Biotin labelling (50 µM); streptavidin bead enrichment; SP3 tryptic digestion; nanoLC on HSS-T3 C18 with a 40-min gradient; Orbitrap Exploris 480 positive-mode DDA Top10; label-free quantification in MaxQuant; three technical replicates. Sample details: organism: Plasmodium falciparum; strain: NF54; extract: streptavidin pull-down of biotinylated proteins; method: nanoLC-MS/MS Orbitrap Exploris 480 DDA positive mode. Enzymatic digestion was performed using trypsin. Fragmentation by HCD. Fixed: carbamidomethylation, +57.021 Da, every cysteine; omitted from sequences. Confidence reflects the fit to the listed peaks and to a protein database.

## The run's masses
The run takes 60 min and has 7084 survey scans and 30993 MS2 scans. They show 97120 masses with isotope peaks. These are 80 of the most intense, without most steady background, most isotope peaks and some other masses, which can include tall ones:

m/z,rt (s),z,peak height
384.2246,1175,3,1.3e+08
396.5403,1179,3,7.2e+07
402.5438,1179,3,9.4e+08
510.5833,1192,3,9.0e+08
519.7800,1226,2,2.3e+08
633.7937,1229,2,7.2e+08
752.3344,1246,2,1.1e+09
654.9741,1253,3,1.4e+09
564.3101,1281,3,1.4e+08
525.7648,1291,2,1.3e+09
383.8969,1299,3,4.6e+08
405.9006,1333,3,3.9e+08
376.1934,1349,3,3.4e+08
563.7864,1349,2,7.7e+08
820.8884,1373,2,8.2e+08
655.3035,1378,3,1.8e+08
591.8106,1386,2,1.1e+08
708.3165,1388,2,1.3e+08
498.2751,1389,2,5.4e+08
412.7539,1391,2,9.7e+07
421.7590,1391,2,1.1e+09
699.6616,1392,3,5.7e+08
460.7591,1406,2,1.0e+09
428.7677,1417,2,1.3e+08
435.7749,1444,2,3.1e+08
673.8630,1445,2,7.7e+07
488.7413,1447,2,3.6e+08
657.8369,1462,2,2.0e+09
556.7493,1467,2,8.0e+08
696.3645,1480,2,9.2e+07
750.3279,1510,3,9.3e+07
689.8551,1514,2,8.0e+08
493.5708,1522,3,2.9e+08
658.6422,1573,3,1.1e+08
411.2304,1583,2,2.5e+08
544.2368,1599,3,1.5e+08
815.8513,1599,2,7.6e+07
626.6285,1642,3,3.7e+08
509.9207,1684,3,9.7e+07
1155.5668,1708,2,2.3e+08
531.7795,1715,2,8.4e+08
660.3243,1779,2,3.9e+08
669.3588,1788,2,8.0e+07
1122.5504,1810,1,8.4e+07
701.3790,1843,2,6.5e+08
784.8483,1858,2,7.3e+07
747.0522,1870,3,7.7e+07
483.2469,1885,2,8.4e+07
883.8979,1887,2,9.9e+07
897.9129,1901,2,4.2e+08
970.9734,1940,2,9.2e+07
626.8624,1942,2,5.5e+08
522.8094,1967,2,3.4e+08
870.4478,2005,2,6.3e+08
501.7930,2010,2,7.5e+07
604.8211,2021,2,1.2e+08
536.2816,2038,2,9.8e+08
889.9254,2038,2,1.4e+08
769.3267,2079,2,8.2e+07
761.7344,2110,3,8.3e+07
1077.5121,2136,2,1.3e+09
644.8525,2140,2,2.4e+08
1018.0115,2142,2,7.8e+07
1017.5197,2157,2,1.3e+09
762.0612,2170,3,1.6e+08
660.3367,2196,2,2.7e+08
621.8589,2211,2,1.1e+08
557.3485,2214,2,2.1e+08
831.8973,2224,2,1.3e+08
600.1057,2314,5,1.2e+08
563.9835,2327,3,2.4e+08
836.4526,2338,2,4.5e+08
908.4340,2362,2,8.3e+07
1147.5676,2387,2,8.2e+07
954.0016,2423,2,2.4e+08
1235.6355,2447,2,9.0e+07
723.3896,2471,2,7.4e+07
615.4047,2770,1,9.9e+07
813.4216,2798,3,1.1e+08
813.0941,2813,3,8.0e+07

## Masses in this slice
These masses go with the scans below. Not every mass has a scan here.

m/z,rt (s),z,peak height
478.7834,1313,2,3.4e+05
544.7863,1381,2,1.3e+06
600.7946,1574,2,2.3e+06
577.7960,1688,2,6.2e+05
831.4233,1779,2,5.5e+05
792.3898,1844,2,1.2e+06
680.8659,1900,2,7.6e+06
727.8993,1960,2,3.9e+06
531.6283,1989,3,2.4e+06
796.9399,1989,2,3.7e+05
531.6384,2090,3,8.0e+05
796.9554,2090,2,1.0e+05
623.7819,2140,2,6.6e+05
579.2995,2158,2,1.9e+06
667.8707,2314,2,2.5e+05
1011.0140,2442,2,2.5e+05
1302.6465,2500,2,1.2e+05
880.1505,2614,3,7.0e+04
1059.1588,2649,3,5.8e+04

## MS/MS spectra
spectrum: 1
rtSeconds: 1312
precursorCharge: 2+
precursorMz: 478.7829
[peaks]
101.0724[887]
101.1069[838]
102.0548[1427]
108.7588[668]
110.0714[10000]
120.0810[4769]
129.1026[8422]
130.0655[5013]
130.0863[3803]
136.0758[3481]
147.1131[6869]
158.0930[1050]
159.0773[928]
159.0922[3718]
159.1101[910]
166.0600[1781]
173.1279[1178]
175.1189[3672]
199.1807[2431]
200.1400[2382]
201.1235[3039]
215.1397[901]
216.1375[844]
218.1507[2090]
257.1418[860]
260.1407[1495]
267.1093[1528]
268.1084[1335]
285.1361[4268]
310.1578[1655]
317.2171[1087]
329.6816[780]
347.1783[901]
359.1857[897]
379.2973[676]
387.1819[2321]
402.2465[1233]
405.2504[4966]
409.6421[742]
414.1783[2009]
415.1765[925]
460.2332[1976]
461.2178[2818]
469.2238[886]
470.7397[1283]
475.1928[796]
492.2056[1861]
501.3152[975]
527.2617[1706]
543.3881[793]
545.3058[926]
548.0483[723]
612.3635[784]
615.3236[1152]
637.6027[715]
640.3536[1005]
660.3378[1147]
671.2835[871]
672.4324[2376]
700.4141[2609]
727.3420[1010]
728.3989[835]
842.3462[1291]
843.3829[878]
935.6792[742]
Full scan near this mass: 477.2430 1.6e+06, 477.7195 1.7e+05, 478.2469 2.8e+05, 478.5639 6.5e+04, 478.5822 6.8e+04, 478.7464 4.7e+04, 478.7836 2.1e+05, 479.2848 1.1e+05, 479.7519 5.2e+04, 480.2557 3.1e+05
Peak labels: 101.1069 is immonium K, 102.0548 is immonium E, 110.0714 is immonium H, 120.0810 is immonium F, 129.1026 is y1-H2O, 130.0863 is y1-NH3, 147.1131 is y1, 200.1400 is y2-H2O, 201.1235 is y2-NH3, 218.1507 is y2, 257.1418 is a2, 285.1361 is b2, 317.2171 is y3, 405.2504 is y7++, 414.1783 is b3, 527.2617 is b4, 543.3881 is y5, 640.3536 is b5, 672.4324 is y6
Leading candidate: FHEIIVAK
Reliability: 99%

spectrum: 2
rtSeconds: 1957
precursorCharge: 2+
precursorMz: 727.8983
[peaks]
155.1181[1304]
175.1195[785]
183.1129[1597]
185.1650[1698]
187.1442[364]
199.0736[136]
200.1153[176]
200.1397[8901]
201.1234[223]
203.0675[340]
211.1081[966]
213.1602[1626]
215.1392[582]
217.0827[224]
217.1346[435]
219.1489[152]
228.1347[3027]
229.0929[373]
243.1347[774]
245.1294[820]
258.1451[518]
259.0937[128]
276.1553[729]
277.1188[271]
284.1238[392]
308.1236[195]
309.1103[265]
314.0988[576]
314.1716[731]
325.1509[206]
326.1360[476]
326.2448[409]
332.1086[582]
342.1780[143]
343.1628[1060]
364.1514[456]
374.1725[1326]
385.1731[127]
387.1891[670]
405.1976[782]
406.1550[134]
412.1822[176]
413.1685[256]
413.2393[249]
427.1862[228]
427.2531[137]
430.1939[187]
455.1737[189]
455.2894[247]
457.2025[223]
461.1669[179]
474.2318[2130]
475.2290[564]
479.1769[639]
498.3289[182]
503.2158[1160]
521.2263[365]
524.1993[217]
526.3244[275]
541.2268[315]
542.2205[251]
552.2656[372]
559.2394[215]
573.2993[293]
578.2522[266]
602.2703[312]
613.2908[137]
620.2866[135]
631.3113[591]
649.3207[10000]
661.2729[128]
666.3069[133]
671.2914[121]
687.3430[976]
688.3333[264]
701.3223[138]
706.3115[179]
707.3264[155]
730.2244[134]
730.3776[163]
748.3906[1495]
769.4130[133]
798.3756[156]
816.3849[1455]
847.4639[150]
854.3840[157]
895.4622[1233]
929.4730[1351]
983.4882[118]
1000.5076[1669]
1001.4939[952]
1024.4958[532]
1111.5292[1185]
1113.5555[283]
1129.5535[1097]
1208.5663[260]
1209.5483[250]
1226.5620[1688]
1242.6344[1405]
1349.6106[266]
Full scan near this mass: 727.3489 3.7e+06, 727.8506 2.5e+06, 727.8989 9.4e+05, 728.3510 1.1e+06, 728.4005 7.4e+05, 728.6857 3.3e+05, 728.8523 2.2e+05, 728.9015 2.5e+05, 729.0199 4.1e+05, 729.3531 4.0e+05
Peak labels: 175.1195 is y1, 185.1650 is a2, 213.1602 is b2, 314.1716 is internal LEA, 326.2448 is b3, 413.2393 is internal VLEA, 427.2531 is internal LEAL, 455.2894 is b4, 457.2025 is y4-NH3, 474.2318 is y4, 498.3289 is a5, 526.3244 is b5, 573.2993 is y5, 687.3430 is y6, 798.3756 is y7-H2O, 816.3849 is y7, 929.4730 is y8, 983.4882 is y9-NH3, 1000.5076 is y9, 1129.5535 is y10, 1242.6344 is y11
Leading candidate: LVLEALENVPSDR
Reliability: 99%
Further peaks fit a co-eluting peptide: NLDSEFVPFEEK (2+), giving 228.1347 is b2, 276.1553 is y2, 343.1628 is b3, 405.1976 is y3, 430.1939 is b4, 552.2656 is y4, 559.2394 is b5, 649.3207 is y5, 748.3906 is y6, 895.4622 is y7, 1024.4958 is y8, 1111.5292 is y9, 1226.5620 is y10

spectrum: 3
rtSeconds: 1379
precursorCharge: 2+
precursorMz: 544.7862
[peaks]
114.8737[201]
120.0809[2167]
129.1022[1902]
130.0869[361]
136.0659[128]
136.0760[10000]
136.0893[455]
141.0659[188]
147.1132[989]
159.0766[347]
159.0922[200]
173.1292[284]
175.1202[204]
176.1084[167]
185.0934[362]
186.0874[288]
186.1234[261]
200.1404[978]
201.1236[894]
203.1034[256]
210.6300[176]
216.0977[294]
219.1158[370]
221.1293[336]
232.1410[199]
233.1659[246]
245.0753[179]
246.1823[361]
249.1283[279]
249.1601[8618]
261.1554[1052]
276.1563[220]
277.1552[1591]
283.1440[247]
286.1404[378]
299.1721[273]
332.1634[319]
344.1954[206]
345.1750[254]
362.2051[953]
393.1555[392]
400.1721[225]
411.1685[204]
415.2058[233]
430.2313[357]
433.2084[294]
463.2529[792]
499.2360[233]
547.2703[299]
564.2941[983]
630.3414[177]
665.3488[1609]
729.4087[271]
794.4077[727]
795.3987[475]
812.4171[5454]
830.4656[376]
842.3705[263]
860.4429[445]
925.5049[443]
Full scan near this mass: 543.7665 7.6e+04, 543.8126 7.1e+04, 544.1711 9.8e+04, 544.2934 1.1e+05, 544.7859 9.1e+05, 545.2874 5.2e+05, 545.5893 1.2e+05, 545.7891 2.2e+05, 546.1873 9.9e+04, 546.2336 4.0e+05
Peak labels: 120.0809 is immonium F, 129.1022 is y1-H2O, 130.0869 is y1-NH3, 136.0760 is immonium Y, 147.1132 is y1, 185.0934 is internal TT-H2O, 203.1034 is internal TT, 216.0977 is internal TN, 249.1601 is a2, 261.1554 is y2, 277.1552 is b2, 344.1954 is y3-H2O, 345.1750 is y3-NH3, 362.2051 is y3, 463.2529 is y4, 547.2703 is y5-NH3, 665.3488 is y6, 794.4077 is y7-H2O, 812.4171 is y7, 925.5049 is y8
Leading candidate: YIFTTTTNK
Reliability: 99%

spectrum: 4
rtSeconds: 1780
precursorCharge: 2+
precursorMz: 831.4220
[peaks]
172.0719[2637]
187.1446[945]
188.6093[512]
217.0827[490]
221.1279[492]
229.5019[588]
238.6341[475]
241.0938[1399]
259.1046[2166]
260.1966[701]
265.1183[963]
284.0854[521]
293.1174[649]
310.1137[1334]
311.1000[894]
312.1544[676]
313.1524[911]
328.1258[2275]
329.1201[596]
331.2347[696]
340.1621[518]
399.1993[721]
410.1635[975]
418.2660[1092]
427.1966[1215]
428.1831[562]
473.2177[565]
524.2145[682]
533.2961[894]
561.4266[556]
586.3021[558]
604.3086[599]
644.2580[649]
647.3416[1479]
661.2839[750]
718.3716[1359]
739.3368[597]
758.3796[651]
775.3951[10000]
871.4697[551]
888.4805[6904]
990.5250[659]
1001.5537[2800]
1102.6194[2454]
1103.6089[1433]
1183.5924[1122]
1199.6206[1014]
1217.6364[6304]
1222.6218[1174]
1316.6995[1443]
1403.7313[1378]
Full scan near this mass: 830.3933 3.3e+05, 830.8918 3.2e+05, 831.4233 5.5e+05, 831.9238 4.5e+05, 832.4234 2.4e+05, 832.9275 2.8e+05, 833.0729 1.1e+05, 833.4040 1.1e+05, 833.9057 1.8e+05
Peak labels: 172.0719 is b2, 217.0827 is internal DT, 241.0938 is b3-H2O, 259.1046 is b3, 260.1966 is y2, 328.1258 is b4-H2O, 331.2347 is y3, 418.2660 is y4, 427.1966 is b5-H2O, 428.1831 is b5-NH3, 533.2961 is y5, 644.2580 is b7-NH3, 647.3416 is y6, 661.2839 is b7, 718.3716 is y7, 758.3796 is y8-NH3, 775.3951 is y8, 888.4805 is y9, 1001.5537 is y10, 1102.6194 is y11, 1199.6206 is y12-H2O, 1217.6364 is y12, 1316.6995 is y13, 1403.7313 is y14
Leading candidate: NGSSVDTLLGANDSALK
Reliability: 99%

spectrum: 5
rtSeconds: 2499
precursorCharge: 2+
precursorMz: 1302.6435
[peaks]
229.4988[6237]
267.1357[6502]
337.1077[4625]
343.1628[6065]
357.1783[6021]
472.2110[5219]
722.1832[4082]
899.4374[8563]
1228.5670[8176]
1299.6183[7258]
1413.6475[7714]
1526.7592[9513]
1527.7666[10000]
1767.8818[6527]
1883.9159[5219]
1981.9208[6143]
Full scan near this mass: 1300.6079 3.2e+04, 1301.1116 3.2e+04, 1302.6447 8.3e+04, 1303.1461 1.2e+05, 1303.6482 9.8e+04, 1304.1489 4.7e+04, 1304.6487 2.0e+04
Peak labels: 267.1357 is y2, 343.1628 is internal QDV, 357.1783 is internal NIE, 899.4374 is b8, 1228.5670 is b11, 1299.6183 is b12, 1413.6475 is b13, 1526.7592 is b14, 1527.7666 is b14 iso1, 1767.8818 is b16
Leading candidate: IKEEDGNIEEAANILQDVQVETF
Reliability: 90%

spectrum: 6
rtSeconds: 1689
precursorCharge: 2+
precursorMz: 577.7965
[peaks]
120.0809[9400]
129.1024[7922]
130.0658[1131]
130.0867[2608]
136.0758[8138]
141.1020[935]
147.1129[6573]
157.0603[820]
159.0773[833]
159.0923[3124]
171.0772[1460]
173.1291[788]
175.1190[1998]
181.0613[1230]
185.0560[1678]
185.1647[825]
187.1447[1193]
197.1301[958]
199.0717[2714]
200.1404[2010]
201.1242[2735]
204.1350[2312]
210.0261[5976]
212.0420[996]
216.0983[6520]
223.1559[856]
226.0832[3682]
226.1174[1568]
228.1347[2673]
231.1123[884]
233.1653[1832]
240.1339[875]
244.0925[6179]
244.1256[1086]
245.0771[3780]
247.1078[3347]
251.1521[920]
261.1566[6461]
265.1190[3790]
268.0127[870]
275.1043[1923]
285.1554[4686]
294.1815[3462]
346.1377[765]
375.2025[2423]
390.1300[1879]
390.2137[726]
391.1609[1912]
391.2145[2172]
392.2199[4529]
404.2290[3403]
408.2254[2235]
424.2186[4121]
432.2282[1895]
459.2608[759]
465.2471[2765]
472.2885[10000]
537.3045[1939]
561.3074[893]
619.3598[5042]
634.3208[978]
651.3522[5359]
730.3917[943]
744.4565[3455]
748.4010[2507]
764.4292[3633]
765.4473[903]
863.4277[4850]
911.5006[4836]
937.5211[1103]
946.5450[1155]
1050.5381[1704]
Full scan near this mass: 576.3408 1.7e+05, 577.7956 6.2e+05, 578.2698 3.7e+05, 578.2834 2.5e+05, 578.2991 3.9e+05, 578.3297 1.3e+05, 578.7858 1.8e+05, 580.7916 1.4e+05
Peak labels: 120.0809 is immonium F, 129.1024 is y1-H2O, 130.0867 is y1-NH3, 136.0758 is immonium Y, 147.1129 is y1, 216.0983 is a2, 226.0832 is b2-H2O, 244.0925 is b2, 244.1256 is y2-NH3, 261.1566 is y2, 375.2025 is internal FIN, 391.1609 is b3, 424.2186 is y3, 537.3045 is y4, 634.3208 is y5-NH3, 651.3522 is y5, 764.4292 is y6, 911.5006 is y7
Leading candidate: NEFINLYNK
Reliability: 99%

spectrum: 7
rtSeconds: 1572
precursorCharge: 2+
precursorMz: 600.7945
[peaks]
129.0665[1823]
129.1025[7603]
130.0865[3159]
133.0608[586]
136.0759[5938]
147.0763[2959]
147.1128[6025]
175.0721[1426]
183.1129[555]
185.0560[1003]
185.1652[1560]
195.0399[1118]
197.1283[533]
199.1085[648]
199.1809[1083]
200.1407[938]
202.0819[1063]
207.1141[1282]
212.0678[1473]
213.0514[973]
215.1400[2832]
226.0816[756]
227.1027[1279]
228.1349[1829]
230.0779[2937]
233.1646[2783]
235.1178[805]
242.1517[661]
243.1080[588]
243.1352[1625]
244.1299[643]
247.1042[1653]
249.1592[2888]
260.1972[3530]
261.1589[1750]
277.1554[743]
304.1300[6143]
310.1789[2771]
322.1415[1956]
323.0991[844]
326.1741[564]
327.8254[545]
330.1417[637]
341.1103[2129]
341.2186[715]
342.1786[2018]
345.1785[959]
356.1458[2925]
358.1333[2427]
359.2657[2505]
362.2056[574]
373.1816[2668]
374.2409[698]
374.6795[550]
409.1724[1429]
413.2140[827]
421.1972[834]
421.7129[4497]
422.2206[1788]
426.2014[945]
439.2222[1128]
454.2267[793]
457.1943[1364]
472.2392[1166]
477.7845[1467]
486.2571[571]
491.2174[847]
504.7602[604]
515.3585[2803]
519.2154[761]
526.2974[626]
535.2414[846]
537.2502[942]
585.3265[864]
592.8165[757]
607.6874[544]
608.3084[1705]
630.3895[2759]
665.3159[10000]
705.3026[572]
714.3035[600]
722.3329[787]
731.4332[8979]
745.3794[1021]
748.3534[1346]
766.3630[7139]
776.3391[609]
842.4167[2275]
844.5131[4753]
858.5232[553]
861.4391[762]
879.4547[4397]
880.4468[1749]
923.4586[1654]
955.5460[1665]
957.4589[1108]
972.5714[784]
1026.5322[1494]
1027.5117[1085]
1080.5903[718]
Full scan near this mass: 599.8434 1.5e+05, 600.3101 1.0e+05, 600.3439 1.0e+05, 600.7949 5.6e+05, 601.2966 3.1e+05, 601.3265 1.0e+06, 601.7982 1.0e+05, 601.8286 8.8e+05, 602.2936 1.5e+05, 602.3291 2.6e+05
Peak labels: 129.1025 is y1-H2O, 130.0865 is y1-NH3, 136.0759 is immonium Y, 147.0763 is a2, 147.1128 is y1, 175.0721 is b2, 304.1300 is b3-H2O, 310.1789 is y2, 322.1415 is b3, 356.1458 is internal PEE, 374.6795 is y6-H2O++, 439.2222 is y3, 457.1943 is internal TPEE, 504.7602 is y8-H2O++, 519.2154 is internal PEEY, 665.3159 is y5, 748.3534 is y6-H2O, 766.3630 is y6, 861.4391 is y7-H2O, 879.4547 is y7, 1026.5322 is y8
Leading candidate: SSFLTPEEYK
Reliability: 99%
Further peaks fit a co-eluting peptide: DNQLTDGVVIK (2+), giving 230.0779 is b2, 260.1972 is y2, 359.2657 is y3, 515.3585 is y5, 630.3895 is y6, 731.4332 is y7, 844.5131 is y8, 972.5714 is y9

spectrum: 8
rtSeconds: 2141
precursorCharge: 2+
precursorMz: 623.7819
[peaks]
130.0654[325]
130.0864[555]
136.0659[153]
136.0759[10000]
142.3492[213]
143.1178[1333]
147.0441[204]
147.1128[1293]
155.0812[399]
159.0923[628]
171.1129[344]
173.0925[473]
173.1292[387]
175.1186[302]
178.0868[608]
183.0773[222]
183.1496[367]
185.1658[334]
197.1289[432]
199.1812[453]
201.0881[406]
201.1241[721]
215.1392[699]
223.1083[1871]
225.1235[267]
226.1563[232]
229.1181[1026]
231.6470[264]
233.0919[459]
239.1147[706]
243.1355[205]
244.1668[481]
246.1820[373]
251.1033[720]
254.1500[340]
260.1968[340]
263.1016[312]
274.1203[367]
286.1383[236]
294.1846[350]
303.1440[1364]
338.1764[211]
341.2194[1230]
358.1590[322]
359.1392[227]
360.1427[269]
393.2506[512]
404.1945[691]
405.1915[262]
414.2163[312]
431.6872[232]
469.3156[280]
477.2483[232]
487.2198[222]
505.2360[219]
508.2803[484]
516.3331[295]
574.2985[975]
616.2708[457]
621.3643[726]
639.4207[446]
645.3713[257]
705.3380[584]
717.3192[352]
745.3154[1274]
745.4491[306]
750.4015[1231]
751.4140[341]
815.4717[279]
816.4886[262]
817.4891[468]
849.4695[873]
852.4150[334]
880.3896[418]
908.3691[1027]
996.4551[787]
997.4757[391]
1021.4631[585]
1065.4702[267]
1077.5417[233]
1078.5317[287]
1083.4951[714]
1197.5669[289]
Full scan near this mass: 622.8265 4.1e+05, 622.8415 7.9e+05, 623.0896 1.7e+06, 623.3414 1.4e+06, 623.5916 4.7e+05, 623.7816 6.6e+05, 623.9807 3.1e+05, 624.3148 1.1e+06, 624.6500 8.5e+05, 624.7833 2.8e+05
Peak labels: 136.0759 is immonium Y, 223.1083 is a2, 233.0919 is b2-H2O, 251.1033 is b2, 303.1440 is y2, 404.1945 is y3, 574.2985 is y5, 705.3380 is y6, 852.4150 is y7, 996.4551 is y9, 1065.4702 is y10-H2O, 1083.4951 is y10
Leading candidate: YSGSFMGLTHF
Reliability: 99%

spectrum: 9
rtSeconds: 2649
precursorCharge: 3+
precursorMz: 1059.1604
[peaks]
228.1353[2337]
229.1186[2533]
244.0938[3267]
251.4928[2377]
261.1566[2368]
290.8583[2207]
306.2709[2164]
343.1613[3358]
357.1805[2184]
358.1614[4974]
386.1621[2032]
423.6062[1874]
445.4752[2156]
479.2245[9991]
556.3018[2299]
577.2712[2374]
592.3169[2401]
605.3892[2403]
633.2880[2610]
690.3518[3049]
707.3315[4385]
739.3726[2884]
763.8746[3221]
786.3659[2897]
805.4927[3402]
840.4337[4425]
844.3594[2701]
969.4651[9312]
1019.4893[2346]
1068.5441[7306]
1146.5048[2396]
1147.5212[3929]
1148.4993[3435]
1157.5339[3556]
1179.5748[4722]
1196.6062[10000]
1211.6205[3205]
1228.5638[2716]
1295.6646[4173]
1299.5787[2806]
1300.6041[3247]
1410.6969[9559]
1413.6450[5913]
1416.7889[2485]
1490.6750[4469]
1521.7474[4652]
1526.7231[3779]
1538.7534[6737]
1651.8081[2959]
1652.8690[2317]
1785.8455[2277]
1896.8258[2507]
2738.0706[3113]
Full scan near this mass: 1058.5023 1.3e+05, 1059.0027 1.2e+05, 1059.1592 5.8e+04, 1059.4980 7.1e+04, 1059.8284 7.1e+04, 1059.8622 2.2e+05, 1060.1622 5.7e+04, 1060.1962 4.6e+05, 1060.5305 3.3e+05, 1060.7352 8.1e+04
Peak labels: nothing assigned
Leading candidate: none found

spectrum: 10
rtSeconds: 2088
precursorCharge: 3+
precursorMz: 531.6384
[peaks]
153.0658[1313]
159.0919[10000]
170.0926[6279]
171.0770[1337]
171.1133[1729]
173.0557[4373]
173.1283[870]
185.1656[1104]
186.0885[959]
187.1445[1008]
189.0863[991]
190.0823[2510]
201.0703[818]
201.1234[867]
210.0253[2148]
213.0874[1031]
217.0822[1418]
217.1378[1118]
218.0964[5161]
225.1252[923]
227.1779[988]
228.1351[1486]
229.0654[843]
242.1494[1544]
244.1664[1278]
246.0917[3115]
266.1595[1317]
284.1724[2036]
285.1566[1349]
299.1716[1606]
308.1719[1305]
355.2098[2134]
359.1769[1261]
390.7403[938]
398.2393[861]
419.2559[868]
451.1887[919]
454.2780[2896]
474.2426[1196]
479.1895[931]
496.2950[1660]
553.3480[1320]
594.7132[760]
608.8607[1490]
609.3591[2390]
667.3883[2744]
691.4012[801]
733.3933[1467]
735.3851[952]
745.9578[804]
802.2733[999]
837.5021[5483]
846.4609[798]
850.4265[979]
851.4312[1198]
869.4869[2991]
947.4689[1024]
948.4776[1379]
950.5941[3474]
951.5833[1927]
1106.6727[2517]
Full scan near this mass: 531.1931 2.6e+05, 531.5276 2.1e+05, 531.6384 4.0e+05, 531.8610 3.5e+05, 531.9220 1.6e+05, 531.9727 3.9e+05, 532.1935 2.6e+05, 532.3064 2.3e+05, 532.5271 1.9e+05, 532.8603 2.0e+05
Peak labels: 218.0964 is a2, 229.0654 is b2-NH3, 246.0917 is b2, 284.1724 is y2, 285.1566 is internal QGV, 299.1716 is internal LQG, 308.1719 is internal VAH, 355.2098 is y3, 359.1769 is b3, 390.7403 is y7++, 398.2393 is internal LQGV, 419.2559 is y8++, 454.2780 is y4, 553.3480 is y5, 609.3591 is y12-NH3++, 667.3883 is y6, 837.5021 is y8, 950.5941 is y9, 1106.6727 is y11
Leading candidate: NMLQGVIGLNVVAHK
Reliability: 99%

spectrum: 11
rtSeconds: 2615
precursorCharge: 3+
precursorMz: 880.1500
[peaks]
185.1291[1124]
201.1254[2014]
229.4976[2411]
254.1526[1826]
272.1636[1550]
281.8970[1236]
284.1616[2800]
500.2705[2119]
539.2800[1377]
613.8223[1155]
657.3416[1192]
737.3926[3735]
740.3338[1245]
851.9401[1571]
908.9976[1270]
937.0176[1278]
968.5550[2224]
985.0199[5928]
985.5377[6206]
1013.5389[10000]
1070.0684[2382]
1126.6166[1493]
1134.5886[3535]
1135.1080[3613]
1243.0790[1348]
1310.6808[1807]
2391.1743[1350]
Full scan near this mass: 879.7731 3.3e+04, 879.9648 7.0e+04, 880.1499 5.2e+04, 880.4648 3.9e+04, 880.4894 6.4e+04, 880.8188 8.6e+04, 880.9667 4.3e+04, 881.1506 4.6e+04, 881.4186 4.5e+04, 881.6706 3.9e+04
Peak labels: 185.1291 is b2, 254.1526 is b3-H2O, 272.1636 is b3, 500.2705 is b5, 737.3926 is y12++, 968.5550 is y8, 985.0199 is y17++, 1013.5389 is y18++, 1070.0684 is y19++, 1134.5886 is y20++
Leading candidate: ALSVELGPGILDNIYDGIQRPLER
Reliability: 90%

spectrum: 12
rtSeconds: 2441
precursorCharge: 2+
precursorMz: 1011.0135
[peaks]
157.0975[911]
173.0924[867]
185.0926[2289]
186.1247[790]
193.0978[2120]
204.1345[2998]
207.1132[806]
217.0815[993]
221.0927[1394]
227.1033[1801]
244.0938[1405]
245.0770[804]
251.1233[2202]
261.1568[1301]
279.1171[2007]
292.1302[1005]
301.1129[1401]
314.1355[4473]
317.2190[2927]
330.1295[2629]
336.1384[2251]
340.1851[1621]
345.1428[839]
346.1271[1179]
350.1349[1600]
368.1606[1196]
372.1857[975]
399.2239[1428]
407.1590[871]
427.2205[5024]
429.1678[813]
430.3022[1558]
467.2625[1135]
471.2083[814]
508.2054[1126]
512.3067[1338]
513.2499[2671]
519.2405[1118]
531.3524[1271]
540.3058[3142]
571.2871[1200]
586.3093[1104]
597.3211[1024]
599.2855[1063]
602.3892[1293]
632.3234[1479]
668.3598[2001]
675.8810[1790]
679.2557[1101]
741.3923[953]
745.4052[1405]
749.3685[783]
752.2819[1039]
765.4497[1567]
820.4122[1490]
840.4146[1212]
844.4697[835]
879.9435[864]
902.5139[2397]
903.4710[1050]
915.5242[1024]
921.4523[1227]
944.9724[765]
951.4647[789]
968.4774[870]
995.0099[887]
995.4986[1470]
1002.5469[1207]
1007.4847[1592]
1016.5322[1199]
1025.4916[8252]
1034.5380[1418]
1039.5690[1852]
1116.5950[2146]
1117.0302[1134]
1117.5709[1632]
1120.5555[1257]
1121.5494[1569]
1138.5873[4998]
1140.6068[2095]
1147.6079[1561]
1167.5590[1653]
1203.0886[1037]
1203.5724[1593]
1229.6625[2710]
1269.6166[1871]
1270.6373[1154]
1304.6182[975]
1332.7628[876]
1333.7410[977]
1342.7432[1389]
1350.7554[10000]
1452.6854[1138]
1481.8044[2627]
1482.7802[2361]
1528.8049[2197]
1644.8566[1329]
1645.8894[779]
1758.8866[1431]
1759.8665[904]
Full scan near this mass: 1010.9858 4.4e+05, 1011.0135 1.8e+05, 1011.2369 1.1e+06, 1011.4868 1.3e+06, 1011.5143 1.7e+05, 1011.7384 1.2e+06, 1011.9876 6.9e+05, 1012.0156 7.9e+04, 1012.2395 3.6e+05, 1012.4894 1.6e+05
Peak labels: 261.1568 is y2, 330.1295 is b3, 372.1857 is y3-H2O, 519.2405 is y4, 632.3234 is y5, 679.2557 is b6, 745.4052 is y6, 844.4697 is y7, 915.5242 is y8, 944.9724 is y17-NH3++, 1002.5469 is y9, 1116.5950 is y10, 1229.6625 is y11, 1342.7432 is y12, 1528.8049 is y14
Leading candidate: DDVYGEIINSAVILEENK
Reliability: 90%
Further peaks fit a co-eluting peptide: SPELIGAGDQGIMFGYATDETENYMPLTHHYATLLGK (4+), giving 185.0926 is b2, 204.1345 is y2, 314.1355 is b3, 317.2190 is y3, 427.2205 is b4, 430.3022 is y4, 531.3524 is y5, 540.3058 is b5, 597.3211 is b6, 602.3892 is y6, 668.3598 is b7, 765.4497 is y7, 902.5139 is y8, 1025.4916 is b11, 1039.5690 is y9, 1140.6068 is y10, 1269.6166 is b13, 1350.7554 is y12, 1644.8566 is y14, 1758.8866 is y15

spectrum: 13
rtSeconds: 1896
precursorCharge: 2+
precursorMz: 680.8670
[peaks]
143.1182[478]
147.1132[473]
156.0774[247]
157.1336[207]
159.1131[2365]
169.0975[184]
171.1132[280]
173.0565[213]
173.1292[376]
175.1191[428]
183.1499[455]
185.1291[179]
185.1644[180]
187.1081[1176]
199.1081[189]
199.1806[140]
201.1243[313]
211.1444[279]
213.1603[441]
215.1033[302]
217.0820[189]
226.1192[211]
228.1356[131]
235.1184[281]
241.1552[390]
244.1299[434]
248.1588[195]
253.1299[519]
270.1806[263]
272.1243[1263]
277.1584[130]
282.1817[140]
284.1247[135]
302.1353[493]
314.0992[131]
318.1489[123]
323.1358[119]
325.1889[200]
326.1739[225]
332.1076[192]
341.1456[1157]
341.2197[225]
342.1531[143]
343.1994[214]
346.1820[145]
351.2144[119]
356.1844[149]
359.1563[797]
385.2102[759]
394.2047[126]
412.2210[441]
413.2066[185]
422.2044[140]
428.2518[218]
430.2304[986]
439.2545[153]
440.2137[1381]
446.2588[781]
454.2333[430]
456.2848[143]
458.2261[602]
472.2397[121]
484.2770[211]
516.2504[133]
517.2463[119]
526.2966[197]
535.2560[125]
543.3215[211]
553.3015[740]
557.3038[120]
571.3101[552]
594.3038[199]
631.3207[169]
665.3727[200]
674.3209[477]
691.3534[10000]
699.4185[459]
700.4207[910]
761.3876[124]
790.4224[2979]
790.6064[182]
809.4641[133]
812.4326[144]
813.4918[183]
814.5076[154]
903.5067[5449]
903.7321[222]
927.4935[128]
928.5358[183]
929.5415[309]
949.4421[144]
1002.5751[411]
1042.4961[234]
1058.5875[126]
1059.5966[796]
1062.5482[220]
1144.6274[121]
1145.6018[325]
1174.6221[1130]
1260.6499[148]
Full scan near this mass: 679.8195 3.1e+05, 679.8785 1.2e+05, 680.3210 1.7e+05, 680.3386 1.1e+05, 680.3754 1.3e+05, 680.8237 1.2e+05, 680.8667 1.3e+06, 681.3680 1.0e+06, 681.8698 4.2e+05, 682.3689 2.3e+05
Peak labels: 159.1131 is a2, 169.0975 is b2-H2O, 173.0565 is internal DG, 175.1191 is y1, 185.1644 is internal VL-CO, 187.1081 is b2, 213.1603 is internal VL, 215.1033 is internal VD, 270.1806 is internal GVL, 272.1243 is internal VDG, 284.1247 is b3-H2O, 302.1353 is b3, 341.1456 is b4-H2O, 346.1820 is y7++, 359.1563 is b4, 385.2102 is internal DGVL, 430.2304 is a5, 440.2137 is b5-H2O, 458.2261 is b5, 553.3015 is b6-H2O, 571.3101 is b6, 594.3038 is y6, 674.3209 is y7-NH3, 691.3534 is y7, 790.4224 is y8, 903.5067 is y9, 1002.5751 is y10, 1059.5966 is y11, 1174.6221 is y12
Leading candidate: SVDGVLVPGGFGTR
Reliability: 99%

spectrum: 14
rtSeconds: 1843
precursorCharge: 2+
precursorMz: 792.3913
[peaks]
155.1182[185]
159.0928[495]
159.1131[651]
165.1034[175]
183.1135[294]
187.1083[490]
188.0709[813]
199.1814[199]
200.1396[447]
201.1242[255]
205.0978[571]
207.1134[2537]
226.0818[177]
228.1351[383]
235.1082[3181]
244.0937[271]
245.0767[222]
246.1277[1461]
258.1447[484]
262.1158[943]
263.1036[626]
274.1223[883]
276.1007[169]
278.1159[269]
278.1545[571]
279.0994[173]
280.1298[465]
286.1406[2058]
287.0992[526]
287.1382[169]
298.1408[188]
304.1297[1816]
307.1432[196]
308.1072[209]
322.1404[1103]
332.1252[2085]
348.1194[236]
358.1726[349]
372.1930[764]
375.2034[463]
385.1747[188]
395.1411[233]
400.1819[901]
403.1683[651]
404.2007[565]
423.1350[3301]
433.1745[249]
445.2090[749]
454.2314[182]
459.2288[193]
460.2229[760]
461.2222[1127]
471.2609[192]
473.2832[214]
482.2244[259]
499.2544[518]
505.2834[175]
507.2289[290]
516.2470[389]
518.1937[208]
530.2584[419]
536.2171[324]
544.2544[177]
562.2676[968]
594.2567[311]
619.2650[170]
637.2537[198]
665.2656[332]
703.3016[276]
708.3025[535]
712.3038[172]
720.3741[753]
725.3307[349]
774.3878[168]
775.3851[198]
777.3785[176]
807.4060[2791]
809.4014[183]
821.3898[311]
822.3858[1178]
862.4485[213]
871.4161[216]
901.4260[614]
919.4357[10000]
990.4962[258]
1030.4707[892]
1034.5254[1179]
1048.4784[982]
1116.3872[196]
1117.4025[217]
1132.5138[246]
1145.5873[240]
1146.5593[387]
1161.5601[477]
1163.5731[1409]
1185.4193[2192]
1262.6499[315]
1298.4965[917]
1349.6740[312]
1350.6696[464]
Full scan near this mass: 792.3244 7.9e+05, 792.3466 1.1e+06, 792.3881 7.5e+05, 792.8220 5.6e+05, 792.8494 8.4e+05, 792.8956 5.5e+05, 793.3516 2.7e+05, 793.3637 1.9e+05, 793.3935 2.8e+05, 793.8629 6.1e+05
Peak labels: 207.1134 is a2, 235.1082 is b2, 278.1545 is y2, 304.1297 is b3-H2O, 322.1404 is b3, 404.2007 is y7++, 505.2834 is y4, 720.3741 is y6, 777.3785 is b7, 807.4060 is y7, 1034.5254 is y9, 1146.5593 is y10-NH3, 1163.5731 is y10, 1262.6499 is y11, 1349.6740 is y12, 1350.6696 is y12 iso1
Leading candidate: SFSVENISSQNLMK
Reliability: 99%

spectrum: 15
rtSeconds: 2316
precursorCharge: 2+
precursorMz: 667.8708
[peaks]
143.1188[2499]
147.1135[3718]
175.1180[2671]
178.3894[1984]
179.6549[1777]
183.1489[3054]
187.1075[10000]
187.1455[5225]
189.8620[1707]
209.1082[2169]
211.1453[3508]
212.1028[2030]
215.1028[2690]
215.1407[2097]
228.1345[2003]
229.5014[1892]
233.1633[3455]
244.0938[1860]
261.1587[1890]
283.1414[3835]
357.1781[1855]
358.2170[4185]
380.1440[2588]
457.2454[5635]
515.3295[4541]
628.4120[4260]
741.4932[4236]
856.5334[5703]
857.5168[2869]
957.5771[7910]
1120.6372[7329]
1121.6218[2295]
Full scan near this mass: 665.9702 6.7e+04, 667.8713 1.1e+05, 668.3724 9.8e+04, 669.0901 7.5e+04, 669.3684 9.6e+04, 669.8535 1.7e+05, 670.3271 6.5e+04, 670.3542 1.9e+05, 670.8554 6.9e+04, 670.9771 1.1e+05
Peak labels: 175.1180 is y1, 187.1075 is a2, 215.1028 is b2, 228.1345 is internal IN, 380.1440 is internal YTD, 515.3295 is y4, 628.4120 is y5, 741.4932 is y6, 856.5334 is y7, 957.5771 is y8, 1120.6372 is y9
Leading candidate: DVYTDIIINIR
Reliability: 99%

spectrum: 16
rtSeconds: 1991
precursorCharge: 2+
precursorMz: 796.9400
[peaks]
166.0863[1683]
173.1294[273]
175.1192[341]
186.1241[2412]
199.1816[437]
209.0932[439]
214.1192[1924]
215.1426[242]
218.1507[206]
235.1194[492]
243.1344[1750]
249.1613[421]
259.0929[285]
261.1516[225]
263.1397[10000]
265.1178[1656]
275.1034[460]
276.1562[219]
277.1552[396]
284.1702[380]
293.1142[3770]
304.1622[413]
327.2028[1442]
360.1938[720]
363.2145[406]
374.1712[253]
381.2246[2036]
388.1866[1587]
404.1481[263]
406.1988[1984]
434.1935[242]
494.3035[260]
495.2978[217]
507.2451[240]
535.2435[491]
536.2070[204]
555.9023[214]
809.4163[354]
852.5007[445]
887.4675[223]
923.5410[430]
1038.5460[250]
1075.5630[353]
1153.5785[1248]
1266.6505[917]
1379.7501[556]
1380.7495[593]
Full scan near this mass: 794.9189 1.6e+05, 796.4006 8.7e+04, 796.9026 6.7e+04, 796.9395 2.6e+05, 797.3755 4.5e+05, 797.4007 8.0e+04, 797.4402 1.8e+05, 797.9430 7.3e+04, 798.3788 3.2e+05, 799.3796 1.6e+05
Peak labels: 186.1241 is a2, 214.1192 is b2, 284.1702 is y2, 327.2028 is b3, 363.2145 is y3-H2O, 381.2246 is y3, 494.3035 is y4, 852.5007 is y8, 923.5410 is y9, 1038.5460 is y10, 1153.5785 is y11, 1266.6505 is y12, 1379.7501 is y13, 1380.7495 is y13 iso1
Leading candidate: NVLLDDASSALLPHK
Reliability: 99%

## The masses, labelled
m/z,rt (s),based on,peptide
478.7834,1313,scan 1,FHEIIVAK
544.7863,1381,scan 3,YIFTTTTNK
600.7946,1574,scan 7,SSFLTPEEYK
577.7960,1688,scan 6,NEFINLYNK
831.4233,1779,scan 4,NGSSVDTLLGANDSALK
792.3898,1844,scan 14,SFSVENISSQNLMK
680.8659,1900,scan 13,SVDGVLVPGGFGTR
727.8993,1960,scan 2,LVLEALENVPSDR
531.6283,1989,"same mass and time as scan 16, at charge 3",NVLLDDASSALLPHK
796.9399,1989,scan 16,NVLLDDASSALLPHK
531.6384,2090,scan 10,NMLQGVIGLNVVAHK
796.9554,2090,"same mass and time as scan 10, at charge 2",NMLQGVIGLNVVAHK
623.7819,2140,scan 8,YSGSFMGLTHF
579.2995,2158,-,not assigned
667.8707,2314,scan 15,DVYTDIIINIR
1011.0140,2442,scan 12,DDVYGEIINSAVILEENK
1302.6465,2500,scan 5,IKEEDGNIEEAANILQDVQVETF
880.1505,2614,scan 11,ALSVELGPGILDNIYDGIQRPLER
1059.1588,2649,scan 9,not assigned